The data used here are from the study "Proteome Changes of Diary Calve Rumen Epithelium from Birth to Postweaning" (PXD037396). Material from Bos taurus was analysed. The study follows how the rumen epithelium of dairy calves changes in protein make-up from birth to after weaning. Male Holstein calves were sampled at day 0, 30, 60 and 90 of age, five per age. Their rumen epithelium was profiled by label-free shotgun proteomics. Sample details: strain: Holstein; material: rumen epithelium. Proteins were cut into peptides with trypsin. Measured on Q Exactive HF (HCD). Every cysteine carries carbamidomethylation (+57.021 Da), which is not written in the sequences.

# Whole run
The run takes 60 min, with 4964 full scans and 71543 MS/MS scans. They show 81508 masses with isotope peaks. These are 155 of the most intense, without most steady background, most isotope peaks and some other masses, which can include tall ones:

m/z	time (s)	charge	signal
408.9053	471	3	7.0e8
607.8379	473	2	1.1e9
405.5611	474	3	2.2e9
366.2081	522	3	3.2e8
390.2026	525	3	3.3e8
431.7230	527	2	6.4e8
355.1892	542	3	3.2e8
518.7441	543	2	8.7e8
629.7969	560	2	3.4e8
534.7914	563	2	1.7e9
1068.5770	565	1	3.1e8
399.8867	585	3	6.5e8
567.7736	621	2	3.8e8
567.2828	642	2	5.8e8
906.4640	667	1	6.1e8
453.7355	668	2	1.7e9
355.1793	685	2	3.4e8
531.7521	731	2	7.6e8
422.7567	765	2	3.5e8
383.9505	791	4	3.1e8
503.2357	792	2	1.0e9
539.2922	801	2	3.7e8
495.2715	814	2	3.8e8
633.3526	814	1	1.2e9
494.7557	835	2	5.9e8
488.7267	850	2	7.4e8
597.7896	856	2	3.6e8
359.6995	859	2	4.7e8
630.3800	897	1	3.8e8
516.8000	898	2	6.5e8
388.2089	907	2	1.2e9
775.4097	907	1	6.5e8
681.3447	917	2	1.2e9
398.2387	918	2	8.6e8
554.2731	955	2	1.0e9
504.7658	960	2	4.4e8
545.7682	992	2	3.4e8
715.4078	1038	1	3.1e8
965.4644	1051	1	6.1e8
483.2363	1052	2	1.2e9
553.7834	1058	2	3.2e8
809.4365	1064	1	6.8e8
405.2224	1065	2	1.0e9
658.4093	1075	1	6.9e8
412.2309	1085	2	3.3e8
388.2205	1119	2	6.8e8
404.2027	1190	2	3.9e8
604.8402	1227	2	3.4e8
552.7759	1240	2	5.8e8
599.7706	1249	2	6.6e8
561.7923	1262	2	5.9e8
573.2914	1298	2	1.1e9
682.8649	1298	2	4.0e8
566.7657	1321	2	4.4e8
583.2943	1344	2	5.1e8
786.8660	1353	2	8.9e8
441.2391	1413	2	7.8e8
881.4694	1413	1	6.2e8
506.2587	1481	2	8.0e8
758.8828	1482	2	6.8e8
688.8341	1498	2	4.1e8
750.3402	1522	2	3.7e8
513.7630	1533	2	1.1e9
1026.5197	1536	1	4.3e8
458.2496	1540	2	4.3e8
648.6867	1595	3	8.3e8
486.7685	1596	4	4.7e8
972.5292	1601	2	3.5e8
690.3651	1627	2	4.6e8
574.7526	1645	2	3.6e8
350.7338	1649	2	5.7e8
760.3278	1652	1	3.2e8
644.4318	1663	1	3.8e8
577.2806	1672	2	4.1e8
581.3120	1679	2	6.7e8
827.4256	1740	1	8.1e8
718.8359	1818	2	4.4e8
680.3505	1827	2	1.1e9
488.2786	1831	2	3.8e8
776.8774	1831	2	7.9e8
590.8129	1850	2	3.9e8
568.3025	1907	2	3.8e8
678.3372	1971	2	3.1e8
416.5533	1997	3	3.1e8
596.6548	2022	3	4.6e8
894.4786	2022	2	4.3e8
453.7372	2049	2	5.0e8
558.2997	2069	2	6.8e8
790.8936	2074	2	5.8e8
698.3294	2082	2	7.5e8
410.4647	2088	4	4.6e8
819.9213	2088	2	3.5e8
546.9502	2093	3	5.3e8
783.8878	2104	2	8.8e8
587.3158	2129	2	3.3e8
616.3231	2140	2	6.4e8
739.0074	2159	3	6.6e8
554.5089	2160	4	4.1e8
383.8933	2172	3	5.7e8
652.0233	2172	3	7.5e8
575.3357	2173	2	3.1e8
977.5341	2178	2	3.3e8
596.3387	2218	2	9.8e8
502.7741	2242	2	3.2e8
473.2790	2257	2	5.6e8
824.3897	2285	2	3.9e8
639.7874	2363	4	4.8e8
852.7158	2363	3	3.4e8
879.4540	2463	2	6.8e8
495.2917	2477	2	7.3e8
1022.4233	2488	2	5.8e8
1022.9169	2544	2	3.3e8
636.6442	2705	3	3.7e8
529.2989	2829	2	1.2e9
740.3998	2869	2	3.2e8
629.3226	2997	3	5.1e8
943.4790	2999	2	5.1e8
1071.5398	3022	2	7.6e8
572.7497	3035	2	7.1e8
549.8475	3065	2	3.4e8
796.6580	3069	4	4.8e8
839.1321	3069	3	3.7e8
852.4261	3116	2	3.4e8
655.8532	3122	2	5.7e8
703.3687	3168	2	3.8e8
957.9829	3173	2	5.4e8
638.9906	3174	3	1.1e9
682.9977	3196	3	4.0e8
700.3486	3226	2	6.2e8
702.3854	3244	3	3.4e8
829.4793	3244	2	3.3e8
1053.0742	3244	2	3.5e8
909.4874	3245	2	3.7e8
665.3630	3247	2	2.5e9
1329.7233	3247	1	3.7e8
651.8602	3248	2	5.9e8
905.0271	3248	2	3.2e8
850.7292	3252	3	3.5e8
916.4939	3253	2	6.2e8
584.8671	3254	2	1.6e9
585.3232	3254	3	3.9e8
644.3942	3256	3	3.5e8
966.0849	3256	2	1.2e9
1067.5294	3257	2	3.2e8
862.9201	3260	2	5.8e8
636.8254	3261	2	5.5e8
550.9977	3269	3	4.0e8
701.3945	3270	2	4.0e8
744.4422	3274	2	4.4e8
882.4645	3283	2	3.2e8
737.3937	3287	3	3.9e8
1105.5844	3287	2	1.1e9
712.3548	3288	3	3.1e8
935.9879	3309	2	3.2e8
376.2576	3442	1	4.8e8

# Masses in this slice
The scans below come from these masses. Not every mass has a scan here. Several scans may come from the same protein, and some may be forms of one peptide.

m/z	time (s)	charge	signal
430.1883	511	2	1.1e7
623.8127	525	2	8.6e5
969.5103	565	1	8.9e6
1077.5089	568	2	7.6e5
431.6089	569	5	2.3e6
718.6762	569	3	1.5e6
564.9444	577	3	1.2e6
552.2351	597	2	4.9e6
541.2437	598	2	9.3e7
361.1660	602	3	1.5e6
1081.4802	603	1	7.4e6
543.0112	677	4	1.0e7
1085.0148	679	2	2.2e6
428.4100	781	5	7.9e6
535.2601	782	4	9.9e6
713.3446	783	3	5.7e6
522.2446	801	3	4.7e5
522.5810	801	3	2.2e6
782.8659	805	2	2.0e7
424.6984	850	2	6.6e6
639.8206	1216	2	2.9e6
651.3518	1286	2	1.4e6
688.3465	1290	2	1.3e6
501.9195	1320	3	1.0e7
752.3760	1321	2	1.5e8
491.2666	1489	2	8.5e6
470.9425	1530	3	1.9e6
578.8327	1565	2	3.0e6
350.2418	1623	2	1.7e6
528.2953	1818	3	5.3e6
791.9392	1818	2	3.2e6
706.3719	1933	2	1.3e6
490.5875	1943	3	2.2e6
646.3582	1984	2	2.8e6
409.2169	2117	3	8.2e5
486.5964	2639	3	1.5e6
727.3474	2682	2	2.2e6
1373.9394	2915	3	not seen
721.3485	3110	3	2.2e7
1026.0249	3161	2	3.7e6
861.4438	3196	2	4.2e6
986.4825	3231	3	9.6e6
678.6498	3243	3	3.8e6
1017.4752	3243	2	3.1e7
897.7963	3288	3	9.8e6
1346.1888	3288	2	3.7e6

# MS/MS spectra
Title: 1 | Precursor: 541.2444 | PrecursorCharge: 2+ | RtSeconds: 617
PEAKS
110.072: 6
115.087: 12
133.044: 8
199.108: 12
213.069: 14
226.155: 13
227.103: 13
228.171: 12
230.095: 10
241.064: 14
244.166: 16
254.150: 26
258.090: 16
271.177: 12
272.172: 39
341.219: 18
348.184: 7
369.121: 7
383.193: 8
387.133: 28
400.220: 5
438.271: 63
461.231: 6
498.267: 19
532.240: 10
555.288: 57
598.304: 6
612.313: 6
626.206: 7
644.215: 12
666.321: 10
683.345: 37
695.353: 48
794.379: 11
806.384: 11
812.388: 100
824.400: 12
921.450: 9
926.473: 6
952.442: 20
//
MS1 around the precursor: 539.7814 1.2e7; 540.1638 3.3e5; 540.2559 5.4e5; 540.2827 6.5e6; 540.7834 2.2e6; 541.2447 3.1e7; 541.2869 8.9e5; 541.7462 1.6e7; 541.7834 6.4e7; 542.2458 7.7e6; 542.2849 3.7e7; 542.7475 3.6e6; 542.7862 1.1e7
Explained peaks: y2 +PK = 244.166 | y3 +P = 341.219 | y4 +P = 438.271 | y5 +C = 598.304 | y6 +P = 695.353 | y6 2+ = 348.184 | y7 +E = 824.400 | y8 +P = 921.450 | y8 2+ = 461.231 | b2 +CP = 258.090 | b3 +E = 387.133 | b5 +PC = 644.215 | y2-H2O = 226.155 | y7-H2O = 806.384 | b3-H2O = 369.121 | b5-H2O = 626.206 | a1 = 133.044 | a2 = 230.095 | precursor-H2O 2+ = 532.240
Suggested sequence: CPEPCPPPK
Estimated confidence: confident, 99%

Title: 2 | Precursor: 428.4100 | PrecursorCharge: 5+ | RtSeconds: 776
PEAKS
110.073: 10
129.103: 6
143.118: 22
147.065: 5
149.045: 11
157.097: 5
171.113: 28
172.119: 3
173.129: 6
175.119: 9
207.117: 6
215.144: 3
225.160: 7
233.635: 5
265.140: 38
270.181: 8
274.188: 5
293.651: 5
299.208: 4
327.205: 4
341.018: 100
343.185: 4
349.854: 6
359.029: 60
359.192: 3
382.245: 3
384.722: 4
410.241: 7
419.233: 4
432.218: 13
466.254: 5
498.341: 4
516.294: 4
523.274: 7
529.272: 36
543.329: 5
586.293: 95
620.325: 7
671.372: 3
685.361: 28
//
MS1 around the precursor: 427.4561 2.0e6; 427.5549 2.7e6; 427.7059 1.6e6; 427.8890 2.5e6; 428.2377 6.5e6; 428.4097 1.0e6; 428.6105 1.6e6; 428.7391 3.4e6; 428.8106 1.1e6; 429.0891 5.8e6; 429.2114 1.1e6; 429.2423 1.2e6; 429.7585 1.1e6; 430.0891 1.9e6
Explained peaks: y1 +R = 175.119 | y4 +PGH = 466.254 | y5 +G = 523.274 | y6 +P = 620.325 | y7 2+ +P = 359.192 | H immonium = 110.073
Suggested sequence: LTVASHEEMHNTAPPGPGHR
Estimated confidence: probable, 90%

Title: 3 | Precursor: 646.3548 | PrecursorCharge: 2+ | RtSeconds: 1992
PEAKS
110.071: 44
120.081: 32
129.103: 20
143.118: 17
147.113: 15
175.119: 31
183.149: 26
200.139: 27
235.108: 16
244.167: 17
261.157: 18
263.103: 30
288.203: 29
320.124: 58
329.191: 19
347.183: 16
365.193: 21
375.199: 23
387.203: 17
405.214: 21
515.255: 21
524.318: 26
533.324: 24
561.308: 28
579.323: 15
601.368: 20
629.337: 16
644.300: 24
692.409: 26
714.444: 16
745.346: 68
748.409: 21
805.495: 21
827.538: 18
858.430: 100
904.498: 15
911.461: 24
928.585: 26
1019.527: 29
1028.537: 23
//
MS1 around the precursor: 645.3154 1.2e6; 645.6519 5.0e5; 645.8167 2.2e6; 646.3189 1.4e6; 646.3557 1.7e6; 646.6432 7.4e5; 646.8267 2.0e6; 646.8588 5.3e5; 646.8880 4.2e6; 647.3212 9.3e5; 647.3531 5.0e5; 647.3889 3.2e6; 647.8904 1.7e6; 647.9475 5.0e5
Explained peaks: y1 +K = 147.113 | y2 +P = 244.167 | y8 = 911.461 | y10 2+ +PL = 561.308 | y1-H2O = 129.103 | a2 = 143.118
Suggested sequence: AVPLECPLPAPK
Estimated confidence: probable, 90%
Likely interfering peptide: NLHTLILINNK, 2+, precursor 646.89. Ions: y2 = 261.157 | b3 = 365.193 | y3 = 375.199 | b5 = 579.323 | y5 = 601.368 | b6 = 692.409 | b7 = 805.495 | y7 = 827.538 | y8 = 928.585

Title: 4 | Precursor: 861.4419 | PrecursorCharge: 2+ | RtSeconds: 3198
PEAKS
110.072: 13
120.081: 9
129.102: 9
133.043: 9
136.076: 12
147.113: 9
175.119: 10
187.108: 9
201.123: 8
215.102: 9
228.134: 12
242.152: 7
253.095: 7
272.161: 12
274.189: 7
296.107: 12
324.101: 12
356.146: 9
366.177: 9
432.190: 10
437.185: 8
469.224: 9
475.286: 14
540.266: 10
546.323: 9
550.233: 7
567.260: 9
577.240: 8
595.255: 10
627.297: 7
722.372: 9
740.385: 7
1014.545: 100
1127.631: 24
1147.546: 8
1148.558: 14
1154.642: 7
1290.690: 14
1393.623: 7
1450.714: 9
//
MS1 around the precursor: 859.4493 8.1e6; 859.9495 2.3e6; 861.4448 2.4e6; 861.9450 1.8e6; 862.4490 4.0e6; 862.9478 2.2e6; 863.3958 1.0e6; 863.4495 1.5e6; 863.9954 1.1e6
Explained peaks: y1 +K = 147.113 | y4 +SLQ = 475.286 | y5 +A = 546.323 | y9 = 1014.545 | y10 +L = 1127.631 | y11 +Y = 1290.690 | y12 +C = 1450.714 | b3 +TGL = 272.161 | b4 +C = 432.190 | b5 +Y = 595.255 | y1-H2O = 129.102 | b5-H2O = 577.240 | a5 = 567.260 | internal-SL = 201.123 | internal-CY-CO = 296.107 | internal-CY = 324.101 | internal-PEE = 356.146 | internal-LCY = 437.185 | internal-LPEE = 469.224 | internal-PEELA = 540.266 | internal-PEELAS = 627.297 | C(cam) immonium = 133.043 | Y immonium = 136.076
Suggested sequence: TGLCYLPEELASLQK
Estimated confidence: confident, 99%

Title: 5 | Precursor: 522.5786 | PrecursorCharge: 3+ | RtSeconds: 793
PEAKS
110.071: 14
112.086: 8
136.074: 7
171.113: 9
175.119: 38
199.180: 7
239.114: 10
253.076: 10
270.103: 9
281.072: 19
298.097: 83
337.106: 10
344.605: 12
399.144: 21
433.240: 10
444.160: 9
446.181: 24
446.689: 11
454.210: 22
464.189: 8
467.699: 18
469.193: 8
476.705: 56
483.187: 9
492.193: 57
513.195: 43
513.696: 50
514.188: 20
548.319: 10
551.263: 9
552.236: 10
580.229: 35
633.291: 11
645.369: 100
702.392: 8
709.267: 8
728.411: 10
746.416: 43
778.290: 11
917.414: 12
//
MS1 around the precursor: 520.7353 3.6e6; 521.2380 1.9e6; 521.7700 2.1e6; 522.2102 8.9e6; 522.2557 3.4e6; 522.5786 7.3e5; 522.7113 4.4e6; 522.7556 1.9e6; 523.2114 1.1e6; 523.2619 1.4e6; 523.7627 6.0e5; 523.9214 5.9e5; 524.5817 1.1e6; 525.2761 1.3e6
Explained peaks: y7 = 917.414 | b4 = 454.210 | b5 +P = 551.263
Suggested sequence: CPPVPPPQQCQEK selected as M+1
Estimated confidence: possible, 45%

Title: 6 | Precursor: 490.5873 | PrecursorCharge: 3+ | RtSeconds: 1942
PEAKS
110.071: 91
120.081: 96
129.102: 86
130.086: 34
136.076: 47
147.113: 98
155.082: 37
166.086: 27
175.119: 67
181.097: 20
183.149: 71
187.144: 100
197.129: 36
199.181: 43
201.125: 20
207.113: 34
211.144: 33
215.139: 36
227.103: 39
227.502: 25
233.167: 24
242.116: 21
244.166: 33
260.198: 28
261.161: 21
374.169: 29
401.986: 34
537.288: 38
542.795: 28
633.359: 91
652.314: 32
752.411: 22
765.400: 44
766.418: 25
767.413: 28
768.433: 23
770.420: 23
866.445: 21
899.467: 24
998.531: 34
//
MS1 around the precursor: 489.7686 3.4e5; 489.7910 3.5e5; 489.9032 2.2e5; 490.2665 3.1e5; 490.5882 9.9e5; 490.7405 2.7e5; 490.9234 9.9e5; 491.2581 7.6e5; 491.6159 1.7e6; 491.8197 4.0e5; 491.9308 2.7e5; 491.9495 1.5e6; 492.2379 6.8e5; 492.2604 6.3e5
Explained peaks: y1 +K = 147.113 | y2 +L = 260.198 | y5 +PEF = 633.359 | y6 +H = 770.420 | y7 +E = 899.467 | y8 +V = 998.531 | b2 +PG = 155.082 | b3 +S = 242.116 | y1-H2O = 129.102 | y1-NH3 = 130.086 | y6-H2O = 752.411 | internal-PEF = 374.169 | H immonium = 110.071 | F immonium = 120.081
Suggested sequence: PGSMVVEHPEFLK
Estimated confidence: confident, 99%

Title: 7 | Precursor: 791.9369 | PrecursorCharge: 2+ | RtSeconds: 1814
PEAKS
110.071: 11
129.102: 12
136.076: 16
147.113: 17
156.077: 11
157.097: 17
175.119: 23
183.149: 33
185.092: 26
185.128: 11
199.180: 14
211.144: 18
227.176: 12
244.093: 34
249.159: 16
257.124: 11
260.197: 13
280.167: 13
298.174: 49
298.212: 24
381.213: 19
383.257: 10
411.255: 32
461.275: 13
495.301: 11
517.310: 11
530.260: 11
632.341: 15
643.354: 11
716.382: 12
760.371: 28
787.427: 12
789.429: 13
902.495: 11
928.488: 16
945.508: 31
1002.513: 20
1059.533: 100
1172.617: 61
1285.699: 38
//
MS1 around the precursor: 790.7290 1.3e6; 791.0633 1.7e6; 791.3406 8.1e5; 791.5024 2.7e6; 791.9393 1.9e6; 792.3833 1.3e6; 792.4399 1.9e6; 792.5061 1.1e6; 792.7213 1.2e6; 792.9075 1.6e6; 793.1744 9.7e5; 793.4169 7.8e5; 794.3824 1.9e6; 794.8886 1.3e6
Explained peaks: y1 +R = 175.119 | y5 = 716.382 | y6 +A = 787.427 | y8 +SQ = 1002.513 | y9 +G = 1059.533 | y10 +L = 1172.617 | y11 +L = 1285.699 | y11 2+ = 643.354 | b2 +SP = 185.092 | b3 +I = 298.174 | b3-H2O = 280.167 | a2 = 157.097 | internal-PI-CO = 183.149 | internal-IL-CO = 199.180 | internal-PI = 211.144 | internal-IL = 227.176 | H immonium = 110.071 | Y immonium = 136.076
Suggested sequence: SPILLGSQAHQIYR
Estimated confidence: confident, 99%

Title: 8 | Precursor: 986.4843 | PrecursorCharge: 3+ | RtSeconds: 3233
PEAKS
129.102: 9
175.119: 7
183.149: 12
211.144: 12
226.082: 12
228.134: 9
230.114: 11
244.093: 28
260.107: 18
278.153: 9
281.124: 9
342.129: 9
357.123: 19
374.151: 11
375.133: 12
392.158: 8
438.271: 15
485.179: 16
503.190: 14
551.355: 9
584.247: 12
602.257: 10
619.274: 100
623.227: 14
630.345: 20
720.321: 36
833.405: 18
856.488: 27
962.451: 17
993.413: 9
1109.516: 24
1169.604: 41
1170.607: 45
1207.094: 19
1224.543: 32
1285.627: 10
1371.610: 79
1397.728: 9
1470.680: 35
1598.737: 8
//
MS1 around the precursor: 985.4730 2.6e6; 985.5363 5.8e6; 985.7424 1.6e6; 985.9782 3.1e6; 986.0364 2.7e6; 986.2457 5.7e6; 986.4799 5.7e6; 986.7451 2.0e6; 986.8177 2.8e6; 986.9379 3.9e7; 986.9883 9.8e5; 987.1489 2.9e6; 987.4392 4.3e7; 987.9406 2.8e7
Explained peaks: y1 +R = 175.119 | y22 2+ = 1207.094 | b2 +TQ = 230.114
Suggested sequence: TQSNLPTSLEGLSHLADVDLSCNDLTR selected as M+1
Estimated confidence: unlikely, 15%
Other possibilities: QDM[Oxidation]EVLLEHGADPSLTDRHGRSALHR selected as M+1 (unlikely, 10%)
Different peptides fit this precursor.

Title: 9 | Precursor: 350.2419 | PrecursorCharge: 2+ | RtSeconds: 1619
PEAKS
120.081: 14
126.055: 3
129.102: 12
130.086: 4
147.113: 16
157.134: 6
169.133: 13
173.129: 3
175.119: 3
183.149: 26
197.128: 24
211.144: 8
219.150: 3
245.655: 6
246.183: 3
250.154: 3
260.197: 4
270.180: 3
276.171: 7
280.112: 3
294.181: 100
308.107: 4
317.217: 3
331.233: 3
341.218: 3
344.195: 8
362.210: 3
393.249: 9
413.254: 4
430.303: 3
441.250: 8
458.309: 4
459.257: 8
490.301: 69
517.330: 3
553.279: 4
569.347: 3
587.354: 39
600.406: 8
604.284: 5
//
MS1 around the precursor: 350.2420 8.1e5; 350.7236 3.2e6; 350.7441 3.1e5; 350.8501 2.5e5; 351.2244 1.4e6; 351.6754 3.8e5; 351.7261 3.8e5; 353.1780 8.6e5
Explained peaks: y1 +K = 147.113 | y2 +L = 260.197 | y3 +A = 331.233 | y4 +V = 430.303 | y6 +GL = 600.406 | b3 +VGL = 270.180 | y1-NH3 = 130.086 | a2 = 129.102
Suggested sequence: VGLVALK
Estimated confidence: possible, 45%
Other possibilities: VGIVAIK (possible, 45%)
These differ only by I and L, which have the same mass.

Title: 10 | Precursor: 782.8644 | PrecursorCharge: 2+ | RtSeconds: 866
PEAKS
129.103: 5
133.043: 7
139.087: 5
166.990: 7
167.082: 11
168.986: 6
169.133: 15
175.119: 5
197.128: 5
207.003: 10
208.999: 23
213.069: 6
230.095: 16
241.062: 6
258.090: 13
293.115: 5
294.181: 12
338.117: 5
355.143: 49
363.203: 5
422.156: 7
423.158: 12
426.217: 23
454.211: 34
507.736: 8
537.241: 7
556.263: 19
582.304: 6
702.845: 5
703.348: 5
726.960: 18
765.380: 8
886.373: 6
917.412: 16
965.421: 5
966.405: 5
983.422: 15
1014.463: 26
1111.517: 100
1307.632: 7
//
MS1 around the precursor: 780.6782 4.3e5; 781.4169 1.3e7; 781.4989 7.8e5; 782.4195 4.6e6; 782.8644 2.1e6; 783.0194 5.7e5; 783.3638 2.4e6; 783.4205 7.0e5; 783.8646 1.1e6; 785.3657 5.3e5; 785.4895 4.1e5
Explained peaks: y7 = 917.412 | y8 +P = 1014.463 | y8 2+ = 507.736 | y9 +P = 1111.517 | y9 2+ = 556.263 | y11 +PV = 1307.632 | y12 2+ +P = 702.845 | b2 +CP = 258.090 | b3 +P = 355.143 | b4 +V = 454.211 | y1-H2O = 129.103 | a1 = 133.043 | a2 = 230.095 | a4 = 426.217 | internal-PV-CO = 169.133 | internal-PV = 197.128 | internal-PPV = 294.181 | y12 2+ iso1 = 703.348
Suggested sequence: CPPVPPPQQCQEK
Estimated confidence: confident, 99%

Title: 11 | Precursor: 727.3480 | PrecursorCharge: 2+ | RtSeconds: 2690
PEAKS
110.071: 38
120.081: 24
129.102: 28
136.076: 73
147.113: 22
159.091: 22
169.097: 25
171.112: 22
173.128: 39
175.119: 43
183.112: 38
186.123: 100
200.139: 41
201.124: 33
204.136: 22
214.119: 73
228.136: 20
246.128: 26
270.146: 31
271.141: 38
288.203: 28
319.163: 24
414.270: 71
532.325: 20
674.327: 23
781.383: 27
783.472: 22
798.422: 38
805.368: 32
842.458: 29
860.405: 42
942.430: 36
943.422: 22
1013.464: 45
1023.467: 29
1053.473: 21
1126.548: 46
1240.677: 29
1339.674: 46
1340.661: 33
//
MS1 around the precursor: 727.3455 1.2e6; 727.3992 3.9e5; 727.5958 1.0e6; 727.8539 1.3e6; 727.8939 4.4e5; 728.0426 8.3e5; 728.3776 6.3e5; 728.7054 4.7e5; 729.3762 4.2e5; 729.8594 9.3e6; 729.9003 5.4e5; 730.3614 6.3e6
Explained peaks: y1 +K = 147.113 | y9 = 1053.473 | b2 +LS = 201.124 | y1-H2O = 129.102 | b2-H2O = 183.112 | b3-H2O = 270.146 | a2 = 173.128 | F immonium = 120.081
Suggested sequence: LSSLEEFMAANNK
Estimated confidence: probable, 90%
Likely interfering peptide: NVGLDIEAEVPAVK, 2+, precursor 727.40. Ions: b2 = 214.119 | b3 = 271.141 | y4 = 414.270 | y8 = 842.458 | y12 = 1240.677

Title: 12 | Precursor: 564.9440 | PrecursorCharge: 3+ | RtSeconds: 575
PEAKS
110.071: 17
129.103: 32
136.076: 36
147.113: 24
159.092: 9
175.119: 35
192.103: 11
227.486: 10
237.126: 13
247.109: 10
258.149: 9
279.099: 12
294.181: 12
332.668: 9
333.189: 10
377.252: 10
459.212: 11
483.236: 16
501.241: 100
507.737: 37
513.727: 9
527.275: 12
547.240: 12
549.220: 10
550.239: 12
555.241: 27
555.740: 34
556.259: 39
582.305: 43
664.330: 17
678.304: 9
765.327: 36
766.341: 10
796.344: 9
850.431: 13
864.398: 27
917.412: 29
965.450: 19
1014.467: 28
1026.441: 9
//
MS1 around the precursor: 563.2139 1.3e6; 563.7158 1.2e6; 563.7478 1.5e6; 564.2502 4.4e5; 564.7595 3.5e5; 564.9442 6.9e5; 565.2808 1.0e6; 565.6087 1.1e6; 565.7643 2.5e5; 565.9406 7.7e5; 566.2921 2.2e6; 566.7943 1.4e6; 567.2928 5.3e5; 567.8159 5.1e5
Against scan 10, the neutral mass is about 128.10 Da heavier. The peaks in common include that scan's y7, y8, y8 2+ and y9 2+. Moved by the same mass: scan 10's b3 to 483.236 (b4 here), b4 to 582.305 (b5 here).
Explained peaks: y1 +K = 147.113 | y7 = 917.412 | y7 2+ = 459.212 | y8 +P = 1014.467 | y8 2+ = 507.737 | y9 2+ +P = 556.259 | b4 = 483.236 | b5 +V = 582.305 | y1-H2O = 129.103 | internal-PPV = 294.181
Suggested sequence: KCPPVPPPQQCQEK
Estimated confidence: probable, 90%

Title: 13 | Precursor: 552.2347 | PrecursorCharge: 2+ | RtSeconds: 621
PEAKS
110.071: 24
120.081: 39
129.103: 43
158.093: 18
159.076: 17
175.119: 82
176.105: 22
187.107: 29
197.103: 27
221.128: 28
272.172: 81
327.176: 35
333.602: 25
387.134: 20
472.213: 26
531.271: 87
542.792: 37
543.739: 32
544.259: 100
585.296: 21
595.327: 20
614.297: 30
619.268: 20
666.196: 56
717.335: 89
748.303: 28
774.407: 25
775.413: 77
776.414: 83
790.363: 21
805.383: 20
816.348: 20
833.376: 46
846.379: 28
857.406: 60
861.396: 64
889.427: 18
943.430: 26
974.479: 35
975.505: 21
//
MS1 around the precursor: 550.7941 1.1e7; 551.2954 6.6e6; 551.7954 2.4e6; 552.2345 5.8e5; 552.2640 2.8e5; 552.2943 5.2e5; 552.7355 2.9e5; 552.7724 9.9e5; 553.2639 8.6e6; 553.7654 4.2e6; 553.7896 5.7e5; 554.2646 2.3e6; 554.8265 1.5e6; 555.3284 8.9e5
Explained peaks: no ion series assigned
Suggested sequence: unidentified

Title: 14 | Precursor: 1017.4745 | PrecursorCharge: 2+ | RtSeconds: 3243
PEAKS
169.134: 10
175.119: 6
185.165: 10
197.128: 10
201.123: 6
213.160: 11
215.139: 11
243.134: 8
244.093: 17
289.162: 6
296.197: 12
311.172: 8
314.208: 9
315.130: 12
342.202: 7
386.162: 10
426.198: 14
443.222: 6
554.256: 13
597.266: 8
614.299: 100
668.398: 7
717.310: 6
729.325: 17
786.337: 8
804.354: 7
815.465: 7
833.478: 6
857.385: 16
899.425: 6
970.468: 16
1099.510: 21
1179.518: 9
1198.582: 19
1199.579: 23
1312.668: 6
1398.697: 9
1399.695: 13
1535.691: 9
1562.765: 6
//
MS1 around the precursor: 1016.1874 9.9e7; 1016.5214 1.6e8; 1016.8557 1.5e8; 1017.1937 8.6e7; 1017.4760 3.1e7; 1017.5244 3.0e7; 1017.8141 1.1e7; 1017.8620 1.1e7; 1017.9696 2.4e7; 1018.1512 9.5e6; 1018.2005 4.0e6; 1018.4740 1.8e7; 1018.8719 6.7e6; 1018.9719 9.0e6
Explained peaks: y10 = 1179.518 | y13 +NEI = 1535.691 | b2 +NE = 244.093 | b3 +A = 315.130
Suggested sequence: NEAAINEIMEDLDTNVDK
Estimated confidence: probable, 90%
Likely interfering peptide: IVTLTSAFVPVNDQYSIVELQDPNNNR, 3+, precursor 1016.19. Ions: y1 = 175.119 | b2 = 213.160 | y2 = 289.162 | b3 = 314.208 | y5 = 614.299 | y6 = 729.325 | b8 = 833.478 | y7 = 857.385 | y8 = 970.468 | y9 = 1099.510 | y10 = 1198.582 | y12 = 1398.697

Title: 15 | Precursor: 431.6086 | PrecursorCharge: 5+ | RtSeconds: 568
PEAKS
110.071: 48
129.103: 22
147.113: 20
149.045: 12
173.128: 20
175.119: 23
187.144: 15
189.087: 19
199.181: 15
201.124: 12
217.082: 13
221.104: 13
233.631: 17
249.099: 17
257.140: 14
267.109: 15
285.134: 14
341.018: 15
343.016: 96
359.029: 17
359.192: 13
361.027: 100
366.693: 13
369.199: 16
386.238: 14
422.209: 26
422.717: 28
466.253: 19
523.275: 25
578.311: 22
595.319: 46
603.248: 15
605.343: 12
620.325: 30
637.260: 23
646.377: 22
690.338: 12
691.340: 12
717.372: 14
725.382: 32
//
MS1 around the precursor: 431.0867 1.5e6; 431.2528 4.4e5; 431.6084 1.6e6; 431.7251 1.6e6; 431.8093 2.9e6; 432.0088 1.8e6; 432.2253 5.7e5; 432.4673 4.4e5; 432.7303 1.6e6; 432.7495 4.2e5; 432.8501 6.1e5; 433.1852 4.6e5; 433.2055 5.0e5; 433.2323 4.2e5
Compared with scan 2, the neutral mass is about 15.99 Da heavier. Shared peaks include scan 2's y1, y4, y5, y6 and y7 2+.
Explained peaks: y1 +R = 175.119 | y3 +GH = 369.199 | y4 +P = 466.253 | y4 2+ = 233.631 | y5 +G = 523.275 | y6 +P = 620.325 | y7 +P = 717.372 | y7 2+ = 359.192 | a2 = 187.144 | H immonium = 110.071
Suggested sequence: LTVASHEEM[Oxidation]HNTAPPGPGHR
Estimated confidence: probable, 90%

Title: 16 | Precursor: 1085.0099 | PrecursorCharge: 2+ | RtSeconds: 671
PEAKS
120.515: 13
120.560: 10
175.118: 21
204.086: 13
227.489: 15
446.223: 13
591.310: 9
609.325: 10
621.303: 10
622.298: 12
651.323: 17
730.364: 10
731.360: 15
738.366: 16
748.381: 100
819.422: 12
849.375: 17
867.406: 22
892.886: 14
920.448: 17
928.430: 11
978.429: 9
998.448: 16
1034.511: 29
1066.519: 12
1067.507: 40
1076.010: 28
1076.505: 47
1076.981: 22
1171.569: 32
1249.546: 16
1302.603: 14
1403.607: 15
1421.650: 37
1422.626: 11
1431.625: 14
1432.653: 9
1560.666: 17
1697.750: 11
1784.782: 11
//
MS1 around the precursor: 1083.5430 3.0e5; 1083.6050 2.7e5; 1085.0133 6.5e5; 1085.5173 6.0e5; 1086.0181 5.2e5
Explained peaks: y1 +R = 175.118 | y6 = 651.323 | y7 +P = 748.381 | y8 +A = 819.422 | y9 +T = 920.448 | y10 +N = 1034.511 | y11 +H = 1171.569 | y12 +M = 1302.603 | y13 +E = 1431.625 | y14 +E = 1560.666 | y15 +H = 1697.750 | y15 2+ = 849.375 | y16 +S = 1784.782 | y16 2+ = 892.886 | y17 2+ +A = 928.430 | b6 = 609.325 | b7 +E = 738.366 | b8 +E = 867.406 | b9 +M = 998.448 | b11 +HN = 1249.546 | b13 +TA = 1421.650 | y7-NH3 = 731.360 | b6-H2O = 591.310 | b13-H2O = 1403.607 | precursor-H2O 2+ = 1076.010 | precursor-NH3 2+ = 1076.505
Suggested sequence: LTVASHEEMHNTAPPGQGHR
Estimated confidence: confident, 99%

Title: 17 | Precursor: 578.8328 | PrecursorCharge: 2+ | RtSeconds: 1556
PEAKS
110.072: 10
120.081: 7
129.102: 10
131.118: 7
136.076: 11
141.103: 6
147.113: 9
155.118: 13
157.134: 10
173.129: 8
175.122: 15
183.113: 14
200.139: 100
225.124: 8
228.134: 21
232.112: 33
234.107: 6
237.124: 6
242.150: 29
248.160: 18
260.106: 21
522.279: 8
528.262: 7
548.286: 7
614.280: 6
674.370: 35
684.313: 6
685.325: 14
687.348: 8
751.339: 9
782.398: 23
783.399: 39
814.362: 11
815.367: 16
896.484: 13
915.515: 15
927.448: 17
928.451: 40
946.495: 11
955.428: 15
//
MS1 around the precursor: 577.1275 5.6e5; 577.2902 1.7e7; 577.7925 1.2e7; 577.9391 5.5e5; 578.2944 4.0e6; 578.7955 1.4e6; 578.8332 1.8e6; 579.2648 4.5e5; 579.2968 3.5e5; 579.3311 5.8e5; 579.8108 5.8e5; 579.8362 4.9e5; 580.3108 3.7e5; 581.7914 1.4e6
Explained peaks: y1 +K = 147.113 | y6 = 674.370 | y8 +LQ = 915.515 | b2 +IQ = 242.150 | y1-H2O = 129.102 | b2-NH3 = 225.124
Suggested sequence: IQLQPTSIEK
Estimated confidence: probable, 90%

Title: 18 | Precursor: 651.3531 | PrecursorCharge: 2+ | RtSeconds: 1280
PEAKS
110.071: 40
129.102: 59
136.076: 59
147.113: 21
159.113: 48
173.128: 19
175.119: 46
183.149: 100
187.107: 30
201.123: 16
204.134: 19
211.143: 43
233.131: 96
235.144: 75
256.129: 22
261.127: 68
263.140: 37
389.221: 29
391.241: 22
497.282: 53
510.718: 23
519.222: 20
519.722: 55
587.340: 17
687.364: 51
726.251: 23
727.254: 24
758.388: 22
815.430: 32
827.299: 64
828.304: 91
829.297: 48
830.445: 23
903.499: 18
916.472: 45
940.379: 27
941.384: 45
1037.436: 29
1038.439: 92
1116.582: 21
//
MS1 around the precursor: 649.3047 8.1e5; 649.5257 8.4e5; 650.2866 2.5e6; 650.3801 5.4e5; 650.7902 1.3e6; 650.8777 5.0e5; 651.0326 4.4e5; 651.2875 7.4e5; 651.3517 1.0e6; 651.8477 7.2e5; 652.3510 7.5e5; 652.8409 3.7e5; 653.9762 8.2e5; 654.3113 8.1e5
Explained peaks: no ion series assigned
Suggested sequence: not identified

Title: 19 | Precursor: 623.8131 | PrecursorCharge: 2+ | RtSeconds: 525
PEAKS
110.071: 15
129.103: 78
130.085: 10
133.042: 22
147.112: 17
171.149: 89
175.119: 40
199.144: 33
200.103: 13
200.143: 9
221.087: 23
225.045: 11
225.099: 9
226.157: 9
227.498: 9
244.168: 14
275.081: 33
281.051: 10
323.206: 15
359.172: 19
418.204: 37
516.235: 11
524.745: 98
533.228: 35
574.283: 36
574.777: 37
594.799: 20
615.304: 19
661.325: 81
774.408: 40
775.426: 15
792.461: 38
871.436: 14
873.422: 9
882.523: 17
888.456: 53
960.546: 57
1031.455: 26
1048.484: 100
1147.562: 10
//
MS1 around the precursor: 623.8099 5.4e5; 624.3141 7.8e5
Explained peaks: y1 +R = 175.119 | y3 +NE = 418.204 | y4 +D = 533.228 | y5 +K = 661.325 | y6 +I = 774.408 | y7 +N = 888.456 | y8 +C = 1048.484 | y8 2+ = 524.745 | y9 +V = 1147.562 | y9 2+ = 574.283 | b2 +VV = 199.144 | b3 +C = 359.172 | y7-NH3 = 871.436 | y8-NH3 = 1031.455 | y8-NH3 2+ = 516.235 | a2 = 171.149 | precursor-NH3 2+ = 615.304 | internal-CN = 275.081 | C(cam) immonium = 133.042
Suggested sequence: VVCNIKDNER
Estimated confidence: confident, 99%

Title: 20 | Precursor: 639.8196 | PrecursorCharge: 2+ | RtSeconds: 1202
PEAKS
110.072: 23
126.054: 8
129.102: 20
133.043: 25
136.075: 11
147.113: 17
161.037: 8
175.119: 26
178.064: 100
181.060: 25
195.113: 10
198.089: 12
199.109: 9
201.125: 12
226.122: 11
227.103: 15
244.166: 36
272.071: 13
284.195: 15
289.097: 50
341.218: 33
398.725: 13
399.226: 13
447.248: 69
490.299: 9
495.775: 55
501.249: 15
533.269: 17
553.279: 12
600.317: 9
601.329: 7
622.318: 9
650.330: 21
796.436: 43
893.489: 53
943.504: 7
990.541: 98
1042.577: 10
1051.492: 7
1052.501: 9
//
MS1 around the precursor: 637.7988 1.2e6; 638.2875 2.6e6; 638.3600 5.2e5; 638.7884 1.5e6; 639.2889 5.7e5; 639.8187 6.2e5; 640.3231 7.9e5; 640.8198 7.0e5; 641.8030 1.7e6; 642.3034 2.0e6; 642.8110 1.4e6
Explained peaks: y1 +K = 147.113 | y2 +P = 244.166 | y3 +P = 341.218 | y4 +C = 501.249 | y5 +V = 600.317 | y7 +PV = 796.436 | y7 2+ = 398.725 | y8 +P = 893.489 | y8 2+ = 447.248 | y9 +P = 990.541 | y9 2+ = 495.775 | b2 +CQ = 289.097 | y1-H2O = 129.102 | b2-NH3 = 272.071 | a1 = 133.043 | internal-PP = 195.113 | internal-PPPVV = 490.299 | internal-PPVVC = 553.279 | internal-PPPVVC = 650.330 | y7 2+ iso1 = 399.226
Suggested sequence: CQPPPVVCPPK
Estimated confidence: confident, 99%

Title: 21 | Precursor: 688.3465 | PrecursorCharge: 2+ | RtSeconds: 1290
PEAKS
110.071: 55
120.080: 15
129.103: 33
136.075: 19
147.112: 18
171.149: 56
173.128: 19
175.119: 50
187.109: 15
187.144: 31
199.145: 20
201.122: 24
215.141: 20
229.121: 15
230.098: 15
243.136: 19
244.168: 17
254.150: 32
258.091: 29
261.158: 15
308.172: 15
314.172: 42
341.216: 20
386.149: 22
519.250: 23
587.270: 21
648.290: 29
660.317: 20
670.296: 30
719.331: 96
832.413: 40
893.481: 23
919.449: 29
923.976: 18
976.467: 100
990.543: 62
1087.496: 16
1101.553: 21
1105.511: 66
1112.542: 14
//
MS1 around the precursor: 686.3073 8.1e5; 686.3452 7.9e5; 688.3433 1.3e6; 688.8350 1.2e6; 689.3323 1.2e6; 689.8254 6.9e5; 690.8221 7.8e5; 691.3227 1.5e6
Against scan 20, the neutral mass is about 97.05 Da heavier. Shared peaks include scan 20's y1, y2, y3, y8 and y9. Moved by the same mass: that scan's b2 to 386.149 (b3 here).
Explained peaks: y1 +K = 147.112 | y2 +P = 244.168 | y3 +P = 341.216 | y8 = 893.481 | y9 +P = 990.543 | b2 +PC = 258.091 | b3 +Q = 386.149 | y1-H2O = 129.103 | a2 = 230.098
Suggested sequence: PCQPPPVVCPPK
Estimated confidence: confident, 99%

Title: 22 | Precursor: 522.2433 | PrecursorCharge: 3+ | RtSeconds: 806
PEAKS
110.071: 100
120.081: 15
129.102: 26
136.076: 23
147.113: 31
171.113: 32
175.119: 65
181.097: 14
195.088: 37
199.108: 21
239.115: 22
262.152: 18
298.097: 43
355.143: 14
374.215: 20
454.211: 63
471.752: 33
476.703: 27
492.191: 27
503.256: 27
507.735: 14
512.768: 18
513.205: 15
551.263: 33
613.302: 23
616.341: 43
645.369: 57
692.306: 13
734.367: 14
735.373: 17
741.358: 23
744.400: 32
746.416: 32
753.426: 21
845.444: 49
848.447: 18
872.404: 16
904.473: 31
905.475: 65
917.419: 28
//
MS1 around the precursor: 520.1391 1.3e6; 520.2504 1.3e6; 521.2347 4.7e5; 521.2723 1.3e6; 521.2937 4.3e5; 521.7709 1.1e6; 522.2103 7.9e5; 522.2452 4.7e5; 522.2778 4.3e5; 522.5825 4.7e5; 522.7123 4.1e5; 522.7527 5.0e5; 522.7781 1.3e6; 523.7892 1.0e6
Same neutral mass as scan 10, in a different charge state. Shared peaks include that scan's b3, b4, y7 and y8 2+.
Explained peaks: y1 +K = 147.113 | y5 = 692.306 | y7 +PQ = 917.419 | y8 2+ +P = 507.735 | b3 +CPP = 355.143 | b4 +V = 454.211 | b5 +P = 551.263 | y1-H2O = 129.102
Suggested sequence: CPPVPPPQQCQEK
Estimated confidence: confident, 99%

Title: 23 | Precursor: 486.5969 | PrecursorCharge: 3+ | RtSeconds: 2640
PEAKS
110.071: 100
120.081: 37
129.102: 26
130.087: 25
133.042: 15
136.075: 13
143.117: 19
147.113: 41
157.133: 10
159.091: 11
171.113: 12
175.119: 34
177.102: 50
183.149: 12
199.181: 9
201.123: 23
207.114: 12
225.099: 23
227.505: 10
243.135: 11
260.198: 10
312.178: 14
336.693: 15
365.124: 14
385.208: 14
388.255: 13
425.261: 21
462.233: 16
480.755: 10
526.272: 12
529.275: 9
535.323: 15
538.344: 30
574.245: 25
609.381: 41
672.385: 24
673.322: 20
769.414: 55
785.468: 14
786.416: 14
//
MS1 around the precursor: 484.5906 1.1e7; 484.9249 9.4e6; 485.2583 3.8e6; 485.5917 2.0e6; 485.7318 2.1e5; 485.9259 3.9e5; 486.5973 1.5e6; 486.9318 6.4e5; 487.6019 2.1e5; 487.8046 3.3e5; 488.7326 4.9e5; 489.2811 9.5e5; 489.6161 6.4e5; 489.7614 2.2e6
Explained peaks: y1 +K = 147.113 | y2 +L = 260.198 | y4 +AG = 388.255 | y5 +F = 535.323 | y6 +H = 672.385 | y6 2+ = 336.693 | y7 +I = 785.468 | b2 +HS = 225.099 | b5 +FMA = 574.245 | b8 2+ +VIH = 462.233 | y1-H2O = 129.102 | y1-NH3 = 130.087 | internal-AV-CO = 143.117 | internal-AV = 171.113 | H immonium = 110.071 | F immonium = 120.081
Suggested sequence: HSFMAVIHFAGLK
Estimated confidence: confident, 99%

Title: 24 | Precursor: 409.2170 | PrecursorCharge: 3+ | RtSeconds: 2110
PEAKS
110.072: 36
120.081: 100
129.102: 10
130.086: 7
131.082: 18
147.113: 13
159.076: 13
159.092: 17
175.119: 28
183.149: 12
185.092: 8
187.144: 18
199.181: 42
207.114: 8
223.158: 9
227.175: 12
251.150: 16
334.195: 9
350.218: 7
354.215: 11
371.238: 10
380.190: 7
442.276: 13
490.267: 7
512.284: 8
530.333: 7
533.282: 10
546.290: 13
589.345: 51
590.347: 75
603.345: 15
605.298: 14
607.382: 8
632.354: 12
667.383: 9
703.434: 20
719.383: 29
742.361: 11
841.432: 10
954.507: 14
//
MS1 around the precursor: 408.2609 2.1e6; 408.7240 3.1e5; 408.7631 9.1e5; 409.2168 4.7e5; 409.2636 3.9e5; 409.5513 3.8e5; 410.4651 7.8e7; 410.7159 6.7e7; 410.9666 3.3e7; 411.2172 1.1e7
Explained peaks: y1 +R = 175.119 | y6 = 742.361 | b2 2+ +KK = 129.102 | H immonium = 110.072
Suggested sequence: KKEPLDSHDR selected as M+1
Estimated confidence: unlikely, 25%
Other possibilities: SPSPSPTPEAKK (unlikely, 5%)
Different peptides fit this precursor.

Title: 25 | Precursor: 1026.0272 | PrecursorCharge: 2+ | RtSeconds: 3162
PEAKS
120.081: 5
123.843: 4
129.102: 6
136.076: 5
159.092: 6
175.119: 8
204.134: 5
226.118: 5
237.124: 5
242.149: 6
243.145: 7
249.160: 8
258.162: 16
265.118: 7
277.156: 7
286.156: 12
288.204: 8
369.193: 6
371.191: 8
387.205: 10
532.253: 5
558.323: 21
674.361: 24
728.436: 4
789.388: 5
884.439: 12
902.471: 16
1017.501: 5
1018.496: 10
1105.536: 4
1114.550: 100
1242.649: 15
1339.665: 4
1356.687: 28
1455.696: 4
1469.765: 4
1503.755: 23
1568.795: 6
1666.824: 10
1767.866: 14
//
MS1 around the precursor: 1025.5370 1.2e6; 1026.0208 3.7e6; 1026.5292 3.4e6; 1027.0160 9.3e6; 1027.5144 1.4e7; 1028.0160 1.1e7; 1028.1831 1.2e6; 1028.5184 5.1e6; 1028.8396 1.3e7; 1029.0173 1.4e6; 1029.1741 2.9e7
Explained peaks: y2 +GK = 204.134 | y6 = 558.323 | y8 +GL = 728.436 | y11 +DFD = 1105.536 | b2 +LY = 277.156 | y1-H2O = 129.102 | a2 = 249.160 | precursor-NH3 2+ = 1017.501 | F immonium = 120.081 | Y immonium = 136.076
Suggested sequence: LYLNSNQLDFDGLPSGIGK
Estimated confidence: probable, 90%
Likely interfering peptide: WVTYFNKPDIDAWELR, 2+, precursor 1027.01. Ions: y1 = 175.119 | b2 = 286.156 | y2 = 288.204 | b3 = 387.205 | y5 = 674.361 | y6 = 789.388 | y7 = 902.471 | y9 = 1114.550 | y10 = 1242.649 | y11 = 1356.687 | y12 = 1503.755 | y13 = 1666.824 | y14 = 1767.866

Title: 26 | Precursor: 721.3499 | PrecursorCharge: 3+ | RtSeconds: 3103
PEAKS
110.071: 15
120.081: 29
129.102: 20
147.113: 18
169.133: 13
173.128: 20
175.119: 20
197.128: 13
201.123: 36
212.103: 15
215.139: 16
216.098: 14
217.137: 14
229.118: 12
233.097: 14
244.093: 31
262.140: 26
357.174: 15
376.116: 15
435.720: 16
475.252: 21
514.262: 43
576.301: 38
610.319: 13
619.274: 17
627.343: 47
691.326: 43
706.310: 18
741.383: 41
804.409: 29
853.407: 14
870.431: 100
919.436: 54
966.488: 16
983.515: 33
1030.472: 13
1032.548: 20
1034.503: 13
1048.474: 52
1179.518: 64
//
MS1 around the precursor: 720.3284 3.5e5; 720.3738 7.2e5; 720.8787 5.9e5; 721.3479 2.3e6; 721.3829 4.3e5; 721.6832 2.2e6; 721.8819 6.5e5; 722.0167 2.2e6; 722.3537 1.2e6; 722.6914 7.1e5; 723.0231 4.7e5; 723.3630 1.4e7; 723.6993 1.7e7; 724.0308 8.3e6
Explained peaks: y1 +K = 147.113 | y2 +D = 262.140 | y4 +NV = 475.252 | y5 +T = 576.301 | y6 +D = 691.326 | y7 +L = 804.409 | y8 +D = 919.436 | y9 +E = 1048.474 | y10 +M = 1179.518 | b5 = 514.262 | b6 +I = 627.343 | b7 +N = 741.383 | b8 +E = 870.431 | b8 2+ = 435.720 | b9 +I = 983.515 | y1-H2O = 129.102 | y9-H2O = 1030.472 | b6-NH3 = 610.319 | b8-NH3 = 853.407 | b9-NH3 = 966.488 | internal-DL-CO = 201.123 | internal-TN = 216.098 | internal-DL = 229.118 | internal-NE = 244.093 | internal-MED = 376.116
Suggested sequence: KNEAAINEIMEDLDTNVDK
Estimated confidence: confident, 99%

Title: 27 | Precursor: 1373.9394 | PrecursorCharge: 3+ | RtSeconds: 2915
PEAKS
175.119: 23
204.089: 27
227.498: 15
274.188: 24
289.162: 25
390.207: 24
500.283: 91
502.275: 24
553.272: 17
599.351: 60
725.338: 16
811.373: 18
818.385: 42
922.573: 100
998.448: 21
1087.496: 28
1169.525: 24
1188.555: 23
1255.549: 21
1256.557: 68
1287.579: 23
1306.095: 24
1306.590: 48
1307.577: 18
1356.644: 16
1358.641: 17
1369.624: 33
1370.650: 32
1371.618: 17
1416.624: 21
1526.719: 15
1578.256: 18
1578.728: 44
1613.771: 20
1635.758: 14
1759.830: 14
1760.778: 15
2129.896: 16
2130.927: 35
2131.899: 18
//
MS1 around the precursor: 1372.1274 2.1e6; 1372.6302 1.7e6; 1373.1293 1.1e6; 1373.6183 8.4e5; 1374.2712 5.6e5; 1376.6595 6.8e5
Explained peaks: no ion series assigned
Suggested sequence: not identified

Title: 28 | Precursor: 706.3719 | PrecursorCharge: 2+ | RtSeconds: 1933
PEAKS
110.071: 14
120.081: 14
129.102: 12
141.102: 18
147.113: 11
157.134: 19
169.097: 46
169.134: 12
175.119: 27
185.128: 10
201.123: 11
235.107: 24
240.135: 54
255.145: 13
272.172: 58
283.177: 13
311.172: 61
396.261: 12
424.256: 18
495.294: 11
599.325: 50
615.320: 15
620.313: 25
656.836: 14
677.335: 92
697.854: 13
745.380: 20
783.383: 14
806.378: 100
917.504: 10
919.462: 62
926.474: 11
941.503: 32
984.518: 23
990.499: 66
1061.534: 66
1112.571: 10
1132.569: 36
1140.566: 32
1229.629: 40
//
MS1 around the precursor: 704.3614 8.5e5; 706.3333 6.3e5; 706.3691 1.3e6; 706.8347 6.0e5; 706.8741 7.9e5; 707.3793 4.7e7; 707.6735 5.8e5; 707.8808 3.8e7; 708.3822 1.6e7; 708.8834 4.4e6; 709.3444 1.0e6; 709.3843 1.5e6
Explained peaks: y1 +R = 175.119 | y2 +P = 272.172 | y8 = 984.518 | y10 2+ +GR = 599.325 | y11 2+ +N[Deamidated] = 656.836 | b10 = 1140.566 | y2-NH3 = 255.145 | b6-NH3 2+ = 311.172 | a10 = 1112.571 | precursor-NH3 2+ = 697.854
Suggested sequence: VN[Deamidated]GRPLEMIEPR
Estimated confidence: possible, 40%

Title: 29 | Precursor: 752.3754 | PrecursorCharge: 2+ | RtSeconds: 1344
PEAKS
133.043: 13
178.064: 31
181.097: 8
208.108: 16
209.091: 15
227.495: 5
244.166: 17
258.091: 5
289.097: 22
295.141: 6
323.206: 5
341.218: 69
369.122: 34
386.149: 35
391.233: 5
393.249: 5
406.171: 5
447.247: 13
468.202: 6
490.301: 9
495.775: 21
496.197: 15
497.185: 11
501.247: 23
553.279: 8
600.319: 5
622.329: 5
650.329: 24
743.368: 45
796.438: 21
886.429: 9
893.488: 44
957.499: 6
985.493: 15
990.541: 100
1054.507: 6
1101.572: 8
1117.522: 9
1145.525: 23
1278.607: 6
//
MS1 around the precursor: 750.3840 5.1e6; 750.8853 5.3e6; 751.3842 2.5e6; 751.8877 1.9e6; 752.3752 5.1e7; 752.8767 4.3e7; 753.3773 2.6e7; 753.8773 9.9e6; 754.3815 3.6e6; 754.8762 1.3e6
Relative to scan 21, this peptide measures about 128.06 Da heavier. The peaks in common include scan 21's y2, y3, y8 and y9. Shifted by that mass: that scan's b2 to 386.149 (b3 here).
Explained peaks: y2 +PK = 244.166 | y3 +P = 341.218 | y4 +C = 501.247 | y5 +V = 600.319 | y7 +PV = 796.438 | y8 +P = 893.488 | y8 2+ = 447.247 | y9 +P = 990.541 | y9 2+ = 495.775 | b3 +QPC = 386.149 | y3-H2O = 323.206 | y10-NH3 = 1101.572 | b2-H2O = 208.108 | b2-NH3 = 209.091 | b3-NH3 = 369.122 | b4-H2O = 496.197 | b4-NH3 = 497.185 | b8-H2O = 886.429 | b9-H2O = 985.493 | b10-H2O = 1145.525 | precursor-H2O 2+ = 743.368 | internal-PC = 258.091 | internal-CQ = 289.097 | internal-PPPV = 391.233 | internal-PPVV = 393.249 | internal-PPPVV = 490.301 | internal-PPVVC = 553.279 | internal-PPPVVC = 650.329 | C(cam) immonium = 133.043
Suggested sequence: QPCQPPPVVCPPK
Estimated confidence: confident, 99%

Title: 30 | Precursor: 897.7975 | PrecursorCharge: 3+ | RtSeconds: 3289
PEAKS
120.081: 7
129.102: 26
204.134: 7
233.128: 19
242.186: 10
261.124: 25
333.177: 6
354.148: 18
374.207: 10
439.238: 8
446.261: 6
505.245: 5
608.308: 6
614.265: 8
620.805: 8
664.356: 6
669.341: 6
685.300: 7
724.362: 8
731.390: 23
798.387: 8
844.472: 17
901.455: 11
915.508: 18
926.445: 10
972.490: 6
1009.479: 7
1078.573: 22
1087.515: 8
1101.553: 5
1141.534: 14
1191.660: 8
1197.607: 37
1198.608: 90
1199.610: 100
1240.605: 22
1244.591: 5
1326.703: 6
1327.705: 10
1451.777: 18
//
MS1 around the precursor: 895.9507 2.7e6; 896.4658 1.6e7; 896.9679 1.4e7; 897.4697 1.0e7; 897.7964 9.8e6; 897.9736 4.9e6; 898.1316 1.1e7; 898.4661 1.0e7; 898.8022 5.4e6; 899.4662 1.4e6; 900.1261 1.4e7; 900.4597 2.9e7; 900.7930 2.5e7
Explained peaks: y2 +GK = 204.134 | y3 +E = 333.177 | y4 +L = 446.261 | y7 +GDI = 731.390 | y8 +I = 844.472 | y9 +A = 915.508 | y10 +Y = 1078.573 | y11 +I = 1191.660 | y13 +PY = 1451.777 | b6 = 669.341 | b7 +E = 798.387 | b8 +Q = 926.445 | b10 +TN = 1141.534 | b11 +V = 1240.605 | y1-H2O = 129.102 | b9-H2O = 1009.479 | internal-PYI = 374.207 | internal-PYIYA = 608.308 | internal-PVTEEE = 685.300
Suggested sequence: IPVTEEEQTNVPYIYAIGDILEGK
Estimated confidence: confident, 99%

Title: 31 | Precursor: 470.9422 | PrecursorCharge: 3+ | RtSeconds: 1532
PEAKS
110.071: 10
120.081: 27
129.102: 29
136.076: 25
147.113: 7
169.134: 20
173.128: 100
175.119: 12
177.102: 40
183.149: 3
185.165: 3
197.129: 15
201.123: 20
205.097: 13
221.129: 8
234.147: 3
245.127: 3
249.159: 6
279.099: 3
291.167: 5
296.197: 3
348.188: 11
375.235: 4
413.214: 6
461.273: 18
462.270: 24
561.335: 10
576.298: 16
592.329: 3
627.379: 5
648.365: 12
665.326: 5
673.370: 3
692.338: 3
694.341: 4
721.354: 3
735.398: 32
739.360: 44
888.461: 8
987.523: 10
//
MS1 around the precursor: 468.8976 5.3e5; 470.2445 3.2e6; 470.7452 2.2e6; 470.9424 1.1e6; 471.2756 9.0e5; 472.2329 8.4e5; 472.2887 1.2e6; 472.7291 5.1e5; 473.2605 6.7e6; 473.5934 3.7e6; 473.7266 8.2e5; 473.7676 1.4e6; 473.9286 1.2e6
Explained peaks: y1 +K = 147.113 | y3 +HE = 413.214 | y5 +FL = 673.370 | y7 +SQ = 888.461 | y8 +V = 987.523 | y10 2+ +PV = 592.329 | y1-H2O = 129.102 | H immonium = 110.071 | F immonium = 120.081
Suggested sequence: VKPVVSQFLHEK
Estimated confidence: probable, 90%

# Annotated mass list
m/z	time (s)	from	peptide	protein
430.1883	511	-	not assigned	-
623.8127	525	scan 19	VVCNIKDNER	TXNRD1
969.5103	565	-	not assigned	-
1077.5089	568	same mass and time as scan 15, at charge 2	LTVASHEEM[Oxidation]HNTAPPGPGHR	a variant or close relative of S100A9
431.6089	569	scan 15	LTVASHEEM[Oxidation]HNTAPPGPGHR	a variant or close relative of S100A9
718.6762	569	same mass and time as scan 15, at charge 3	LTVASHEEM[Oxidation]HNTAPPGPGHR	a variant or close relative of S100A9
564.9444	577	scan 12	KCPPVPPPQQCQEK	Uncharacterized protein (A0ABI0NL95)
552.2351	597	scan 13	not assigned	-
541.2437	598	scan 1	CPEPCPPPK	Uncharacterized protein (A0ABI0NL95)
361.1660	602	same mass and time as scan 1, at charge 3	CPEPCPPPK	Uncharacterized protein (A0ABI0NL95)
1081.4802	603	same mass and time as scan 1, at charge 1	CPEPCPPPK	Uncharacterized protein (A0ABI0NL95)
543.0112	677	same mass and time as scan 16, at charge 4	LTVASHEEMHNTAPPGQGHR	S100A9
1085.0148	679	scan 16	LTVASHEEMHNTAPPGQGHR	S100A9
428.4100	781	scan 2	LTVASHEEMHNTAPPGPGHR	a variant or close relative of S100A9
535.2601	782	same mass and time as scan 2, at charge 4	LTVASHEEMHNTAPPGPGHR	a variant or close relative of S100A9
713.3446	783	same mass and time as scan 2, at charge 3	LTVASHEEMHNTAPPGPGHR	a variant or close relative of S100A9
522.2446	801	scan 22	CPPVPPPQQCQEK	Uncharacterized protein (A0ABI0NL95)
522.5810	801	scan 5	CPPVPPPQQCQEK selected as M+1 (only a guess)	Uncharacterized protein (A0ABI0NL95), if the peptide is right
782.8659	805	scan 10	CPPVPPPQQCQEK	Uncharacterized protein (A0ABI0NL95)
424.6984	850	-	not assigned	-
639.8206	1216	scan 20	CQPPPVVCPPK	Uncharacterized protein (A0ABI0NL95)
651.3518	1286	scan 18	not assigned	-
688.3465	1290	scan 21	PCQPPPVVCPPK	Uncharacterized protein (A0ABI0NL95)
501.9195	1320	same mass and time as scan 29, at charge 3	QPCQPPPVVCPPK	Uncharacterized protein (A0ABI0NL95)
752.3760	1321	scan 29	QPCQPPPVVCPPK	Uncharacterized protein (A0ABI0NL95)
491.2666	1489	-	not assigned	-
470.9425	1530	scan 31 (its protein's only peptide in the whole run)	VKPVVSQFLHEK	FADS6 (rests on one peptide)
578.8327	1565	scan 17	IQLQPTSIEK	GMPPB
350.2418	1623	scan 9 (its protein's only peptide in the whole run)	VGLVALK (I or L uncertain)	MRPL3 (rests on one peptide)
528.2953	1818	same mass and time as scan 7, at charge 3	SPILLGSQAHQIYR	HIBADH
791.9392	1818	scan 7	SPILLGSQAHQIYR	HIBADH
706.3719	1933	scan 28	VN[Deamidated]GRPLEMIEPR (only a guess)	RPS16, if the peptide is right
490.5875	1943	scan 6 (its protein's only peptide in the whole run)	PGSMVVEHPEFLK	GSN (rests on one peptide)
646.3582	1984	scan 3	AVPLECPLPAPK	AKAP1
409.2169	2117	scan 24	KKEPLDSHDR selected as M+1 (only a guess)	AKAP1, if the peptide is right
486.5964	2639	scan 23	HSFMAVIHFAGLK	GALE
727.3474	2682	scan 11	LSSLEEFMAANNK	FLII
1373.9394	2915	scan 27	not assigned	-
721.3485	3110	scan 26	KNEAAINEIMEDLDTNVDK	S100A9
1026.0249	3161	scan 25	LYLNSNQLDFDGLPSGIGK	FLII
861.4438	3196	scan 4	TGLCYLPEELASLQK	FLII
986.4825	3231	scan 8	TQSNLPTSLEGLSHLADVDLSCNDLTR selected as M+1 (only a guess)	FLII, if the peptide is right
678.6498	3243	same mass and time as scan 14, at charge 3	NEAAINEIMEDLDTNVDK	S100A9
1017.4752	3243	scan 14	NEAAINEIMEDLDTNVDK	S100A9
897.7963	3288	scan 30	IPVTEEEQTNVPYIYAIGDILEGK	TXNRD1
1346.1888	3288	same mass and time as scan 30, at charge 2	IPVTEEEQTNVPYIYAIGDILEGK	TXNRD1

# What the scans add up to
- Scans 1, 10, 12, 20, 21, 22 and 29: 6 peptides of Uncharacterized protein (A0ABI0NL95). These scans cover residues 10-31 and 53-66 of its 72 residues. Scan 5 may belong here too.
- Scans 2, 14, 15, 16 and 26: 4 peptides of Protein S100-A9 (S100A9, P28783) or of its close relatives.
- Scans 4, 11 and 25: 3 peptides of FLII actin remodeling protein (FLII, A0AAA9TV36). These scans cover residues 31-45 and 285-316 of its 1256 residues. Scan 8 may belong here too.
- Scans 19 and 30: 2 peptides of Thioredoxin reductase 1, cytoplasmic (TXNRD1, O62768). These scans cover residues 316-339 and 425-434 of its 499 residues.